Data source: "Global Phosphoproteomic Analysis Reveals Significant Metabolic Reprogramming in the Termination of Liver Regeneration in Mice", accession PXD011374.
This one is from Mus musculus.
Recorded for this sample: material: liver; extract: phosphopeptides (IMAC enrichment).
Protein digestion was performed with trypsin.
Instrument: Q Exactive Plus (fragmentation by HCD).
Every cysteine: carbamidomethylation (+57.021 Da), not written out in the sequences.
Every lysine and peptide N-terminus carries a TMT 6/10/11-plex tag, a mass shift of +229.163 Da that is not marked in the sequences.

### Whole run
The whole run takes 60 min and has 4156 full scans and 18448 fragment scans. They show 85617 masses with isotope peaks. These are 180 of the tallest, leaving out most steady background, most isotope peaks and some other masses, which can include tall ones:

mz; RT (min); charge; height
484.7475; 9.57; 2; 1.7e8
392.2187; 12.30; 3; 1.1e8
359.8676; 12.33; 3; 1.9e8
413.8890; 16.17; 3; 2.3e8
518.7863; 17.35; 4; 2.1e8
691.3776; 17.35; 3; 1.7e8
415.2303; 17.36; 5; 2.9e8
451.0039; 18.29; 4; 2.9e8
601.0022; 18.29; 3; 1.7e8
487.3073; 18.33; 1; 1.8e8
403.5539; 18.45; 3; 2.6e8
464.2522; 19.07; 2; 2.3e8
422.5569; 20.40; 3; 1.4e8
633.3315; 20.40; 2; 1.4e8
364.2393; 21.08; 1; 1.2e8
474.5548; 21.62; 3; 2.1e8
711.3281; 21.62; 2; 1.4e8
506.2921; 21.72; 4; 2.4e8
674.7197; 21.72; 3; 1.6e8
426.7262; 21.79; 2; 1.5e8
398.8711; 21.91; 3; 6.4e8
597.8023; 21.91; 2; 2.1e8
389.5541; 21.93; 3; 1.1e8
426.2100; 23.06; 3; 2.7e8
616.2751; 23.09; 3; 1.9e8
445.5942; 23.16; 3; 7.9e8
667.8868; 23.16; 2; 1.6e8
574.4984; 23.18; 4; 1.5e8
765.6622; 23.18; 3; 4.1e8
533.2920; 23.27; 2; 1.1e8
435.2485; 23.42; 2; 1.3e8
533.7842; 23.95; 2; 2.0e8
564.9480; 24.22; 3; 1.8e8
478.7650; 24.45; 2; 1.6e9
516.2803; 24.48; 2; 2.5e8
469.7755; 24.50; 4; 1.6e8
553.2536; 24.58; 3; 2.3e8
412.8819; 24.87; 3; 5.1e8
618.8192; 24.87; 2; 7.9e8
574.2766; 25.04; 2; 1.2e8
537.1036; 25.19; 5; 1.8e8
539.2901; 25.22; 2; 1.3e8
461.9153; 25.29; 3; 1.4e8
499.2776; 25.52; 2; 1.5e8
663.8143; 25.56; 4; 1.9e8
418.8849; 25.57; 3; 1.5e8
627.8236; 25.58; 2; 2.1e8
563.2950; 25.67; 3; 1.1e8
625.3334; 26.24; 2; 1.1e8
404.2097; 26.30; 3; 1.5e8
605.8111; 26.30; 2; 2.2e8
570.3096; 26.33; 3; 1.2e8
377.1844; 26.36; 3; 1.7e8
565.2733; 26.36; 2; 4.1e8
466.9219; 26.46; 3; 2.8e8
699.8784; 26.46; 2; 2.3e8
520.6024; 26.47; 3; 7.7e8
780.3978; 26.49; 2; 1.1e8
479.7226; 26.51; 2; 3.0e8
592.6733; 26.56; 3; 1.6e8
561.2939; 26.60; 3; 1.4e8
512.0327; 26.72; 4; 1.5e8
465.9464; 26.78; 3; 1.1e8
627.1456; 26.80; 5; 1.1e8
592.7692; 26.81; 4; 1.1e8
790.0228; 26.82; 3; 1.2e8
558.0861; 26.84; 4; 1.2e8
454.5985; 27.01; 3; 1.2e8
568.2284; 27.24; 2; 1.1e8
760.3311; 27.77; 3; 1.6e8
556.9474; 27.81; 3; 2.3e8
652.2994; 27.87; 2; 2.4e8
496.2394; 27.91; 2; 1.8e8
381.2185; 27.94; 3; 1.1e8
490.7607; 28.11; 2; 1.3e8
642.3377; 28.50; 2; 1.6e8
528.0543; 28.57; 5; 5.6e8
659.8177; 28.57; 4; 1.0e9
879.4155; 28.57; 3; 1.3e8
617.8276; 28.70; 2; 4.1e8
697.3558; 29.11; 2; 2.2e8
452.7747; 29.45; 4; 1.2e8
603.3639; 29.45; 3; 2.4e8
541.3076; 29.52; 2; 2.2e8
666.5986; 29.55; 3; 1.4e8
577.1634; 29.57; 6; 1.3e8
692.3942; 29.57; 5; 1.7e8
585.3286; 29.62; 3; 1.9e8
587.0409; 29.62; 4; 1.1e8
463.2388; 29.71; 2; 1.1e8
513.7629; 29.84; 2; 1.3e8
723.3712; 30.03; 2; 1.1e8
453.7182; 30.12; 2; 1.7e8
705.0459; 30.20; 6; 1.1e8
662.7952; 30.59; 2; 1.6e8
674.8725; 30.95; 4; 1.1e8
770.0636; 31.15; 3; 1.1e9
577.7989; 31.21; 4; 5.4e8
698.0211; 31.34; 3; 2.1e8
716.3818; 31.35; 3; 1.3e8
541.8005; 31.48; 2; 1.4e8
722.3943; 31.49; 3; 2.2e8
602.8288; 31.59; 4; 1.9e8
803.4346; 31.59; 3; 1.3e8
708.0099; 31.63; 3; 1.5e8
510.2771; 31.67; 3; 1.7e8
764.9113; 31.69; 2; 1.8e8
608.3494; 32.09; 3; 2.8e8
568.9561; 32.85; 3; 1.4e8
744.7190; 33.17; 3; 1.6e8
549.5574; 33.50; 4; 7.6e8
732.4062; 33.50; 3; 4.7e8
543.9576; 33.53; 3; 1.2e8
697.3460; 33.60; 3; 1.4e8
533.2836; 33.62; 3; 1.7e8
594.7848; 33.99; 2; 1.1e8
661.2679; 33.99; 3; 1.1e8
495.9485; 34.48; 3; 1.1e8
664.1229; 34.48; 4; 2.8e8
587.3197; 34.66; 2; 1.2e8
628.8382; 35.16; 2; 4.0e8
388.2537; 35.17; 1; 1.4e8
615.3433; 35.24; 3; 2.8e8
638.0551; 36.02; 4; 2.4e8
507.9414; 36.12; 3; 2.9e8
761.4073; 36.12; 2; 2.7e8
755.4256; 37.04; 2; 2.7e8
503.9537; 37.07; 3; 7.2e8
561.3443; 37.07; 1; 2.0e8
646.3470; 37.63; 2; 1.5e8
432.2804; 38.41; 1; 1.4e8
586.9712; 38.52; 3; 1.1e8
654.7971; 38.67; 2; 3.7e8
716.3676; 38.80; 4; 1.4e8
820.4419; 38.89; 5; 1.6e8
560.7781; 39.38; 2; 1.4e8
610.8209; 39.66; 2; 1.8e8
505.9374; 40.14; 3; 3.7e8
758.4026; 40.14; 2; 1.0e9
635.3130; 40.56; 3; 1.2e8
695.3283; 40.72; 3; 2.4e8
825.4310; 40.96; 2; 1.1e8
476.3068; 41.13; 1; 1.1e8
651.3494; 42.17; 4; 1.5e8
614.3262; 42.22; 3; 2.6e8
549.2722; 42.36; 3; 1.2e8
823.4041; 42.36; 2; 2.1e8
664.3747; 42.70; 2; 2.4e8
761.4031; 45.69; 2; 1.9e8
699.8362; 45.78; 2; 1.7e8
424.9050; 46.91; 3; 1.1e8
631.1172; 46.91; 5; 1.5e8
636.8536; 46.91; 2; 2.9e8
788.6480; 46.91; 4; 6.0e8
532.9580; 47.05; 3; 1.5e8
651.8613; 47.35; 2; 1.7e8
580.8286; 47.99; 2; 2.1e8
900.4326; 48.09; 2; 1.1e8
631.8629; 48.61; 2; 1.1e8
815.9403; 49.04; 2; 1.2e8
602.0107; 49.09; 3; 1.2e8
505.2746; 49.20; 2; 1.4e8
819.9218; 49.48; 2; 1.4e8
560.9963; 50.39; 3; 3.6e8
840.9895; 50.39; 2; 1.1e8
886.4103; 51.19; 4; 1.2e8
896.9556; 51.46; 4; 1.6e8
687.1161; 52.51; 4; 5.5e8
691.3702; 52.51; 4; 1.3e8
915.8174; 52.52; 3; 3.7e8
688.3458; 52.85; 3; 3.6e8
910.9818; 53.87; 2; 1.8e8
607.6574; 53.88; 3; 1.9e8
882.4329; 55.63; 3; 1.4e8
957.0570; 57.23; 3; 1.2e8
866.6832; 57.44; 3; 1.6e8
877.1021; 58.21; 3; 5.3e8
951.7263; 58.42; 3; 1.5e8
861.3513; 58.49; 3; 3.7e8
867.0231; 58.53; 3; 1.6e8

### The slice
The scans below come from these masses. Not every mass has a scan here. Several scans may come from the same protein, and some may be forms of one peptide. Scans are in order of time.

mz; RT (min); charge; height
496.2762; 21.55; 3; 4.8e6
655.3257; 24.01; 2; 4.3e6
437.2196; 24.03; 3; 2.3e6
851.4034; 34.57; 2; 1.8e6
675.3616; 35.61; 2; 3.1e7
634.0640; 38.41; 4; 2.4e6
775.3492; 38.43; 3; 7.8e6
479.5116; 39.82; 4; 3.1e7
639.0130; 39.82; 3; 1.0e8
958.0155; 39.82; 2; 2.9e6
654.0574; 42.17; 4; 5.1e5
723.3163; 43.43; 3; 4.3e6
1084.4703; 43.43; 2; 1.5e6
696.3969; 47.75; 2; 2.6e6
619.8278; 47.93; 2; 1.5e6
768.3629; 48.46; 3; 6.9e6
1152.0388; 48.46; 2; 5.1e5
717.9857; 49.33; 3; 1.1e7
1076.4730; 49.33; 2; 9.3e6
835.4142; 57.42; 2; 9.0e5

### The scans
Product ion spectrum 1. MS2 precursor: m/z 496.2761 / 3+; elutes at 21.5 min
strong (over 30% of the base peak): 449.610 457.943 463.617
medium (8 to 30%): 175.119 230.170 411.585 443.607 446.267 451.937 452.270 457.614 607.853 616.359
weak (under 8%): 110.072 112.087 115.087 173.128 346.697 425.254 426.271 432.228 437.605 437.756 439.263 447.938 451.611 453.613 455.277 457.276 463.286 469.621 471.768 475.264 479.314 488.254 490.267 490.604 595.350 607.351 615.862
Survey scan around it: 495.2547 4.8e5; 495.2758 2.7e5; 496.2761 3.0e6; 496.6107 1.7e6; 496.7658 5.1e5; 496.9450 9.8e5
ID: SDRS(+79.97)SLKR
Est. probability: 50%
Other candidates: SDRSS(+79.97)LKR (40%)
Protein: IQ motif and SEC7 domain-containing protein 1 (Iqsec1, Q8R0S2)
Assigned peaks (first sequence):
immonium R-NH3	112.087
y1	175.119
cleaved tag	230.170
b2	432.228
parent-H3PO4^3+	463.617
y6-H3PO4^2+	479.314
parent-H2O^3+	490.267
parent-NH3^3+	490.604

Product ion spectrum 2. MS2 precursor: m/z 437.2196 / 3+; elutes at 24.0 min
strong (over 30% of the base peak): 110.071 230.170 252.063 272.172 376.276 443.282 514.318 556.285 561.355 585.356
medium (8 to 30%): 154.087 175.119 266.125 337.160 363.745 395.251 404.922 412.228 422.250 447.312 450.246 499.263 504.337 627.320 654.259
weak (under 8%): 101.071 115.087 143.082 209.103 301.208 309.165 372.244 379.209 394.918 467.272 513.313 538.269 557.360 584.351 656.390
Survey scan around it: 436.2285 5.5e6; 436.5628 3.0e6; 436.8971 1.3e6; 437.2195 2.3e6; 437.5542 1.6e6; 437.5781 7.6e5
ID: AAAAAAGSGT(+79.97)PR
Est. probability: 95%
Protein: DNA polymerase epsilon subunit 4 (Pole4, Q9CQ36)
Assigned peaks:
int. AA-CO	115.087
int. AA	143.082
y1	175.119
cleaved tag	230.170
y2	272.172
b1	301.208
b2	372.244
y4-H3PO4	412.228
b3	443.282
y5-H3PO4	499.263
b4	514.318
y6-H3PO4	556.285
a5	557.360
b5	585.356
y7-H3PO4	627.320
y6	654.259
b6	656.390

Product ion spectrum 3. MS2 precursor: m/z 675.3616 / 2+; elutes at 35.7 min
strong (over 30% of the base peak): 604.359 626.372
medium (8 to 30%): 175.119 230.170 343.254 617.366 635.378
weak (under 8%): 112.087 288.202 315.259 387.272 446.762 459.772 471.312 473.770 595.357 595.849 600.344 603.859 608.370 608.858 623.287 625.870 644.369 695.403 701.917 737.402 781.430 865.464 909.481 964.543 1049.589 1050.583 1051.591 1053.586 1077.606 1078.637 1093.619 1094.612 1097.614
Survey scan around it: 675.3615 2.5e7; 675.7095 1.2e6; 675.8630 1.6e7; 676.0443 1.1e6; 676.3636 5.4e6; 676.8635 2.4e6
ID: LQHSTS(+79.97)VLR
Est. probability: 65%
Other candidates: LQHST(+79.97)SVLR (30%)
Protein: IQ motif and SEC7 domain-containing protein 1 (Iqsec1, Q8R0S2)
Assigned peaks (first sequence):
immonium R-NH3	112.087
y1	175.119
cleaved tag	230.170
y2	288.202
a1	315.259
b1	343.254
y3	387.272
b2	471.312
b3	608.370
parent-H3PO4^2+	626.372
y6-H3PO4	644.369
b4	695.403
y7-H3PO4	781.430
b6-H3PO4	865.464
y8-H3PO4	909.481
b7-H3PO4	964.543

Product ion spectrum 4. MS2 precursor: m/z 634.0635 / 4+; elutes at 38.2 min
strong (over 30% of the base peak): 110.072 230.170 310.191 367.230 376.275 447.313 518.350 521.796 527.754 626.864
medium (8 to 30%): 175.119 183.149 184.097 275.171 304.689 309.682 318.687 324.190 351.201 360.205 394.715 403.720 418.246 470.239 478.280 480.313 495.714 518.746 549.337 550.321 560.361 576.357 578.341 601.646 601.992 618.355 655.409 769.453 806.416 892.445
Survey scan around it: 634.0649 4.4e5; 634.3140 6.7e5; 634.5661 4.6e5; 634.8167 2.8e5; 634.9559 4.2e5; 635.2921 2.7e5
ID: HLS(+79.97)STSDDEPLSSVNHAAK
Est. probability: 80%
Other candidates: HLSS(+79.97)TSDDEPLSSVNHAAK (15%)
Protein: Cap-specific mRNA (nucleoside-2'-O-)-methyltransferase 1 (Cmtr1, Q9DBC3)
Assigned peaks (first sequence):
immonium H	110.072
cleaved tag	230.170
b3-H3PO4^2+	275.171
b4-H3PO4^2+	318.687
b1	367.230
y1	376.275
y10^3+	418.246
y2	447.313
b7-H3PO4^2+	470.239
y7^2+	478.280
b2	480.313
y3	518.350
y8^2+	521.796
b8-H3PO4^2+	527.754
b3-H3PO4	549.337
y9^2+	578.341
y10-NH3^2+	618.355
y10^2+	626.864
y4	655.409
y5	769.453
y13^2+	806.416

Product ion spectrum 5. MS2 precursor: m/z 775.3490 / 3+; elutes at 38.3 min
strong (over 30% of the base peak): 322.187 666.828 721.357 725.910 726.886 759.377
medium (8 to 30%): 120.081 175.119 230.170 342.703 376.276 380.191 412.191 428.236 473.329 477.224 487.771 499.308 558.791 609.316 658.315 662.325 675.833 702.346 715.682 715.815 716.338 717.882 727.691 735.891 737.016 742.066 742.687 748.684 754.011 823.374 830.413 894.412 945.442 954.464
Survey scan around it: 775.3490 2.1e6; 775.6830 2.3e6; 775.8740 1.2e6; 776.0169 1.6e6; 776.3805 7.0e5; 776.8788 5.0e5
ID: RTQS(+79.97)GNFNTDAPGM(+15.99)AEFR
Est. probability: 75%
Other candidates: RT(+79.97)QSGNFNTDAPGM(+15.99)AEFR (10%)
Protein: Liprin-beta-2 (Ppfibp2, O35711)
Assigned peaks (first sequence):
immonium F	120.081
y1	175.119
cleaved tag	230.170
y2	322.187
b4-H3PO4^2+	342.703
y7-CH4SO^2+	380.191
y7^2+	412.191
b6-H3PO4^2+	428.236
b6^2+	477.224
b8-H3PO4^2+	558.791
b9-H3PO4^2+	609.316
y6-CH4SO	662.325
b10-H3PO4^2+	666.828
b11-H3PO4^2+	702.346
b10^2+	715.815
parent-H3PO4^3+	742.687
parent-CH4SO^3+	754.011
y7-CH4SO	759.377
y7	823.374
y8-CH4SO	830.413
y8	894.412
y9-CH4SO	945.442

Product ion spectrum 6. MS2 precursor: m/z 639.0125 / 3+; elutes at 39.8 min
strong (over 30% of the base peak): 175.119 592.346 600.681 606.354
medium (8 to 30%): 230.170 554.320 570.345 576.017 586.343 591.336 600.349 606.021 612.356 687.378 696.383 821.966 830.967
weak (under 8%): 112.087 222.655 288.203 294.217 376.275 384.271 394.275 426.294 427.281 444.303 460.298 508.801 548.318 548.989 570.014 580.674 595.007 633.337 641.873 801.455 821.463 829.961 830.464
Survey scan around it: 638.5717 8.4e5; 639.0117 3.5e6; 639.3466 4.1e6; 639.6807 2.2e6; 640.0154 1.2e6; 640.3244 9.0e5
ID: KLSCS(+79.97)LEDLRR
Est. probability: 95%
Other candidates: KLS(+79.97)CSLEDLRR (5%)
Protein: Liprin-beta-2 (Ppfibp2, O35711)
Assigned peaks (first sequence):
immonium R-NH3	112.087
y1	175.119
y3^2+	222.655
cleaved tag	230.170
b1^2+	294.217
b3^2+	394.275
y3-H2O	426.294
y3-NH3	427.281
y3	444.303
b5-H3PO4^2+	508.801
parent-H3PO4^3+	606.354
parent-NH3^3+	633.337
b8-H3PO4^2+	687.378
y6	801.455
b10-H3PO4^2+	821.966

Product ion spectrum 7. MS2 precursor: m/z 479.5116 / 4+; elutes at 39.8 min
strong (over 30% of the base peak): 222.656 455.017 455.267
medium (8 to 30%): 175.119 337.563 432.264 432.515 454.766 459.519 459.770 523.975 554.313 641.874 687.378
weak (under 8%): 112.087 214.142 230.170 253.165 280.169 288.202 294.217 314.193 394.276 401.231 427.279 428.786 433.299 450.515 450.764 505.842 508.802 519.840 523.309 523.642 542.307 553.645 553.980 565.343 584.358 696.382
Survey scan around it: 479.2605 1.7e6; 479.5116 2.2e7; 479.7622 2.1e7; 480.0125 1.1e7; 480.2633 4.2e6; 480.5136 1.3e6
The same neutral mass as scan 6, in a different charge state and at about the same time. The peaks in common include scan 6's b1^2+, b3^2+, y1 and y3^2+.
ID: KLSCS(+79.97)LEDLRR
Est. probability: 90%
Other candidates: KLS(+79.97)CSLEDLRR (5%)
Protein: Liprin-beta-2 (Ppfibp2, O35711)
Assigned peaks (first sequence):
immonium R-NH3	112.087
y1	175.119
y3-NH3^2+	214.142
y3^2+	222.656
cleaved tag	230.170
y4^2+	280.169
b1^2+	294.217
y2-NH3	314.193
b3^2+	394.276
y6^2+	401.231
y3-NH3	427.279
parent-H3PO4^4+	455.017
parent-H3PO4^4+ iso1	455.267
b5-H3PO4^2+	508.802
y4-NH3	542.307
b6-H3PO4^2+	565.343
b8-H3PO4^2+	687.378

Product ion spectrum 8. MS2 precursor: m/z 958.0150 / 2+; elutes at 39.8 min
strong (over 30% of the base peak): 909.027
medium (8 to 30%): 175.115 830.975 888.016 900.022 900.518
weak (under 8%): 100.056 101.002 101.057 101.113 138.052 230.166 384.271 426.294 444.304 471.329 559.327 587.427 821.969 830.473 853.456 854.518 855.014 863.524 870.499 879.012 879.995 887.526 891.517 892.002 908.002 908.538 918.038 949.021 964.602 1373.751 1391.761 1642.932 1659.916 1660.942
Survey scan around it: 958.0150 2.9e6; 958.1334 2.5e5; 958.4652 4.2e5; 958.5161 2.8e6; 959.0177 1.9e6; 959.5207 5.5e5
ID: KLSCS(+79.97)LEDLRR
Est. probability: 50%
Other candidates: KLS(+79.97)CSLEDLRR (40%)
Protein: Liprin-beta-2 (Ppfibp2, O35711)
Assigned peaks (first sequence):
y3-H2O	426.294
y3	444.304
y4	559.327
b1	587.427
b10-H3PO4^2+	821.969
parent-H3PO4^2+	909.027
parent-H2O^2+	949.021
b8-H3PO4	1373.751
b10-H3PO4	1642.932

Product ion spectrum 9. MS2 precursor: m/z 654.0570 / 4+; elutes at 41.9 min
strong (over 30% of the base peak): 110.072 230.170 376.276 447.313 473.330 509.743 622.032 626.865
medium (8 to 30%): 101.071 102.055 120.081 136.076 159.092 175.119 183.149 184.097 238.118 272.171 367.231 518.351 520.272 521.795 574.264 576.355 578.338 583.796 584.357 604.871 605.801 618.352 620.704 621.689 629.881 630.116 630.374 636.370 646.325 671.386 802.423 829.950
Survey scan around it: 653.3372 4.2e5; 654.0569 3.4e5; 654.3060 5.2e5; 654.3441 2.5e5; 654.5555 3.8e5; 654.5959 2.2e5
ID: HLS(+79.97)STS(+79.97)DDEPLSSVNHAAK
Est. probability: 30%
Other candidates: HLSS(+79.97)TS(+79.97)DDEPLSSVNHAAK (25%); HLSST(+79.97)S(+79.97)DDEPLSSVNHAAK (10%); HLS(+79.97)ST(+79.97)SDDEPLSSVNHAAK (10%)
Protein: Cap-specific mRNA (nucleoside-2'-O-)-methyltransferase 1 (Cmtr1, Q9DBC3), if the peptide is right
Assigned peaks (first sequence):
immonium E	102.055
immonium H	110.072
cleaved tag	230.170
b1	367.231
y1	376.276
y2	447.313
y3	518.351
y8^2+	521.795
y9^2+	578.338
y10-NH3^2+	618.352
y10^2+	626.865
b4-H3PO4	636.370

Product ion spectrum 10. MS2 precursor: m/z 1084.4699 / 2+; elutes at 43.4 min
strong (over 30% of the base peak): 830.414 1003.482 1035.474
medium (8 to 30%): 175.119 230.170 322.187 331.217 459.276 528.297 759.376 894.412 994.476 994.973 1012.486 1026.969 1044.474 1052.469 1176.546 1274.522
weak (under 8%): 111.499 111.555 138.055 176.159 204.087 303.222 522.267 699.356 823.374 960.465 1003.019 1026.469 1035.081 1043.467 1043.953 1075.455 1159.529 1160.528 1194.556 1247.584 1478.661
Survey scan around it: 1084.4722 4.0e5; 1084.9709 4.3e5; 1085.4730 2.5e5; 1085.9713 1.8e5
ID: TQS(+79.97)GNFNTDAPGM(+15.99)AEFR
Est. probability: 98%
Protein: Liprin-beta-2 (Ppfibp2, O35711)
Assigned peaks:
y1	175.119
cleaved tag	230.170
a1	303.222
y2	322.187
b1	331.217
b2	459.276
y4	522.267
b3-H3PO4	528.297
b5-H3PO4	699.356
y7-CH4SO	759.376
y7	823.374
y8-CH4SO	830.414
y8	894.412
b7-H3PO4	960.465
parent-H3PO4^2+	1035.474
parent-CH4SO^2+	1052.469
parent-H2O^2+	1075.455
y11-CH4SO	1160.528
b9-H3PO4	1176.546
b10-H3PO4	1247.584
b9	1274.522
y14-CH4SO	1478.661

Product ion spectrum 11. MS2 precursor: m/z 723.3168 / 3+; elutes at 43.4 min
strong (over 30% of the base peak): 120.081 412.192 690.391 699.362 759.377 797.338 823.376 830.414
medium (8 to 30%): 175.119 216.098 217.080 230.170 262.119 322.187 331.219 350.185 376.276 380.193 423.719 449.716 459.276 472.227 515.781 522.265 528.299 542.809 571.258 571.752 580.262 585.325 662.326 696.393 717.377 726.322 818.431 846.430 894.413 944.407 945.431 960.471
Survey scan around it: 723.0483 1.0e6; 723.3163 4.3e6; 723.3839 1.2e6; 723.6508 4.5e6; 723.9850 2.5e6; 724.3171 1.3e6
Same neutral mass as scan 10, at another charge and at about the same time. Shared peaks include that scan's b1, b2, y1, y2, y4, y7 and y8.
ID: TQS(+79.97)GNFNTDAPGM(+15.99)AEFR
Est. probability: 99%
Protein: Liprin-beta-2 (Ppfibp2, O35711)
Assigned peaks:
immonium F	120.081
y1	175.119
int. NT	216.098
int. TD	217.080
cleaved tag	230.170
int. NF	262.119
y2	322.187
b1	331.219
y7-CH4SO^2+	380.193
y7^2+	412.192
b2	459.276
y4	522.265
b3-H3PO4	528.299
b4-H3PO4	585.325
y6-CH4SO	662.326
b5-H3PO4	699.362
y6	726.322
y7-CH4SO	759.377
b5	797.338
y7	823.376
y8-CH4SO	830.414
b6-H3PO4	846.430
y8	894.413
b6	944.407
b7-H3PO4	960.471

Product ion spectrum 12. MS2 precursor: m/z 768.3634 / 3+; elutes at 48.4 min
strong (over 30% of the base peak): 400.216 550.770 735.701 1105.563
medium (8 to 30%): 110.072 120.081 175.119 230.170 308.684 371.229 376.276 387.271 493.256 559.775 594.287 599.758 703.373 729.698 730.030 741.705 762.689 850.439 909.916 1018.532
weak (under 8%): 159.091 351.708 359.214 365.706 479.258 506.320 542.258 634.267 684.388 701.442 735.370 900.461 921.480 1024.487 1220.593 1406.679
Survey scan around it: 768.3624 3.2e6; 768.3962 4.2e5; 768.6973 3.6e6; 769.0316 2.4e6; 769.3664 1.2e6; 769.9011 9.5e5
ID: ETRNS(+79.97)WDSPAFSNDVIR
Est. probability: 99%
Protein: IQ motif and SEC7 domain-containing protein 1 (Iqsec1, Q8R0S2)
Assigned peaks:
immonium F	120.081
immonium W	159.091
y1	175.119
cleaved tag	230.170
b3^2+	308.684
b1	359.214
b4^2+	365.706
y3	387.271
b5-H3PO4^2+	400.216
b6-H3PO4^2+	493.256
b7-H3PO4^2+	550.770
b8-H3PO4^2+	594.287
b7^2+	599.758
b8-H2O^2+	634.267
y6	703.373
parent-H3PO4^3+	735.701
parent-NH3^3+	762.689
y7	850.439
b14-H3PO4^2+	909.916
y8	921.480
y9	1018.532
y10	1105.563
y11	1220.593
y12	1406.679

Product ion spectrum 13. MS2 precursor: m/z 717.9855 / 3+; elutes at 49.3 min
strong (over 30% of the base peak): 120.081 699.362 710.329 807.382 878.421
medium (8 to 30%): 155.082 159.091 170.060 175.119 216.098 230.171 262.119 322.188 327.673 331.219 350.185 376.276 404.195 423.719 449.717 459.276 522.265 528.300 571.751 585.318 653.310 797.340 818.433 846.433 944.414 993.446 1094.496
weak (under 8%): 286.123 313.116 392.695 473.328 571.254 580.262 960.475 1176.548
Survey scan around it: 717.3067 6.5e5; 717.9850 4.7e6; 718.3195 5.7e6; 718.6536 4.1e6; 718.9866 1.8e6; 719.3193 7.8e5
Against scan 10, this peptide measures about 15.99 Da lighter. Recurring here: scan 10's b1, b2, y1, y2 and y4. Moved by the same mass: that scan's y7 to 807.382, y8 to 878.421.
ID: TQS(+79.97)GNFNTDAPGMAEFR
Est. probability: 99%
Protein: Liprin-beta-2 (Ppfibp2, O35711)
Assigned peaks:
immonium F	120.081
int. PG	155.082
y1	175.119
int. NT	216.098
cleaved tag	230.171
int. NF	262.119
int. PGM	286.123
y2	322.188
b1	331.219
y7^2+	404.195
b2	459.276
y4	522.265
b3-H3PO4	528.300
b4-H3PO4	585.318
y5	653.310
b5-H3PO4	699.362
y6	710.329
b5	797.340
y7	807.382
b6-H3PO4	846.433
y8	878.421
b6	944.414
b7-H3PO4	960.475
y9	993.446
y10	1094.496
b9-H3PO4	1176.548

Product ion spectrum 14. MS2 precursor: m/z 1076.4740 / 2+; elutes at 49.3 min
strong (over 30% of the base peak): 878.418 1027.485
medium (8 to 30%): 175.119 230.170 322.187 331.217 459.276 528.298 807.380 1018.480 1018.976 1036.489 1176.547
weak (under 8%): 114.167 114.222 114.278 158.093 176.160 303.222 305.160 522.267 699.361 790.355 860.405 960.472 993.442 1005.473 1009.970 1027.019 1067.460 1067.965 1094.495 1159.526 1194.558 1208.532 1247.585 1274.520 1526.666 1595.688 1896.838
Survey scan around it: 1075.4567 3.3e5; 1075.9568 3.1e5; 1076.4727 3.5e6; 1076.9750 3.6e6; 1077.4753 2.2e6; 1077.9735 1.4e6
The same neutral mass as scan 13, in a different charge state and at about the same time. Recurring here: that scan's b2, y1, y2, y4, y7, y8, y9 and y10.
ID: TQS(+79.97)GNFNTDAPGMAEFR
Est. probability: 99%
Protein: Liprin-beta-2 (Ppfibp2, O35711)
Assigned peaks:
y1-NH3	158.093
y1	175.119
cleaved tag	230.170
a1	303.222
y2-NH3	305.160
y2	322.187
b1	331.217
b2	459.276
y4	522.267
b3-H3PO4	528.298
b5-H3PO4	699.361
y7-NH3	790.355
y7	807.380
y8-H2O	860.405
y8	878.418
b7-H3PO4	960.472
y9	993.442
parent-H3PO4^2+	1027.485
parent-H2O^2+	1067.460
parent-NH3^2+	1067.965
y10	1094.495
b9-H3PO4	1176.547
y11	1208.532
b10-H3PO4	1247.585
b9	1274.520
y14	1526.666
y15-H3PO4	1595.688

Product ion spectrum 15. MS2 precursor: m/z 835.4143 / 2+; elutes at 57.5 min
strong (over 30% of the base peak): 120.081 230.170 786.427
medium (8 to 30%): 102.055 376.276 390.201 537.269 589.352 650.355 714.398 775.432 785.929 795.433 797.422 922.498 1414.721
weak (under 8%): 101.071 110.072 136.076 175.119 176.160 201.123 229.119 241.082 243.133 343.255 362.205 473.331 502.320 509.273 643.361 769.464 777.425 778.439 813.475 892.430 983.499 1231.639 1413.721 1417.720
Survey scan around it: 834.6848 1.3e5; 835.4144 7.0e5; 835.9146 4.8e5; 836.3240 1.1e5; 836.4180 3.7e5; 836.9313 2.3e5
ID: CFLFWSGS(+79.97)K
Est. probability: 75%
Other candidates: CFLFWS(+79.97)GSK (20%)
Protein: Scavenger receptor class B member 1 (Scarb1, Q61009)
Assigned peaks (first sequence):
immonium F	120.081
cleaved tag	230.170
a1	362.205
y1	376.276
b1	390.201
y3-H3PO4	502.320
a2	509.273
b2	537.269
y4-H3PO4	589.352
b3	650.355
y5-H3PO4	775.432
parent-H3PO4^2+	786.427
b4	797.422
y6-H3PO4	922.498
b5	983.499

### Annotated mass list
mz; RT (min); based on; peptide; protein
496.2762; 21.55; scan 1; SDRS(+79.97)SLKR (site uncertain); Iqsec1
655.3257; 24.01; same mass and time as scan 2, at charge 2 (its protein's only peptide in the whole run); AAAAAAGSGT(+79.97)PR; Pole4 (rests on one peptide)
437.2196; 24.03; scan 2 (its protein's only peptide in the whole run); AAAAAAGSGT(+79.97)PR; Pole4 (rests on one peptide)
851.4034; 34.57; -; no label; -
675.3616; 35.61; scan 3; LQHSTS(+79.97)VLR (site uncertain); Iqsec1
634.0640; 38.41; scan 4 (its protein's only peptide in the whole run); HLS(+79.97)STSDDEPLSSVNHAAK (site uncertain); Cmtr1 (rests on one peptide)
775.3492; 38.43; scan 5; RTQS(+79.97)GNFNTDAPGM(+15.99)AEFR (site uncertain); Ppfibp2
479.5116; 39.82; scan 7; KLSCS(+79.97)LEDLRR (site uncertain); Ppfibp2
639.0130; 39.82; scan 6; KLSCS(+79.97)LEDLRR (site uncertain); Ppfibp2
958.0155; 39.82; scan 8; KLSCS(+79.97)LEDLRR (site uncertain); Ppfibp2
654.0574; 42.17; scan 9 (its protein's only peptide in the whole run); HLS(+79.97)STS(+79.97)DDEPLSSVNHAAK (only a guess); Cmtr1, if the peptide is right (rests on one peptide)
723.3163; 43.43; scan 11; TQS(+79.97)GNFNTDAPGM(+15.99)AEFR; Ppfibp2
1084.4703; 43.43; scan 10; TQS(+79.97)GNFNTDAPGM(+15.99)AEFR; Ppfibp2
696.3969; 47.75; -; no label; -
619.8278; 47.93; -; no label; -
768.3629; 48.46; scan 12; ETRNS(+79.97)WDSPAFSNDVIR; Iqsec1
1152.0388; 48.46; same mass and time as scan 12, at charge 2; ETRNS(+79.97)WDSPAFSNDVIR; Iqsec1
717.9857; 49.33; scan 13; TQS(+79.97)GNFNTDAPGMAEFR; Ppfibp2
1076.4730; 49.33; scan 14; TQS(+79.97)GNFNTDAPGMAEFR; Ppfibp2
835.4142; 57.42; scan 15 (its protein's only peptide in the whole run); CFLFWSGS(+79.97)K (site uncertain); Scarb1 (rests on one peptide)

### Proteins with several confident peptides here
- Scans 1, 3 and 12: 3 peptides of IQ motif and SEC7 domain-containing protein 1 (Iqsec1, Q8R0S2). These scans cover residues 83-91, 394-401 and 506-522 of its 961 residues.
- Scans 5, 6, 7, 8, 10, 11, 13 and 14: 3 peptides of Liprin-beta-2 (Ppfibp2, O35711). These scans cover residues 382-392 and 515-532 of its 882 residues.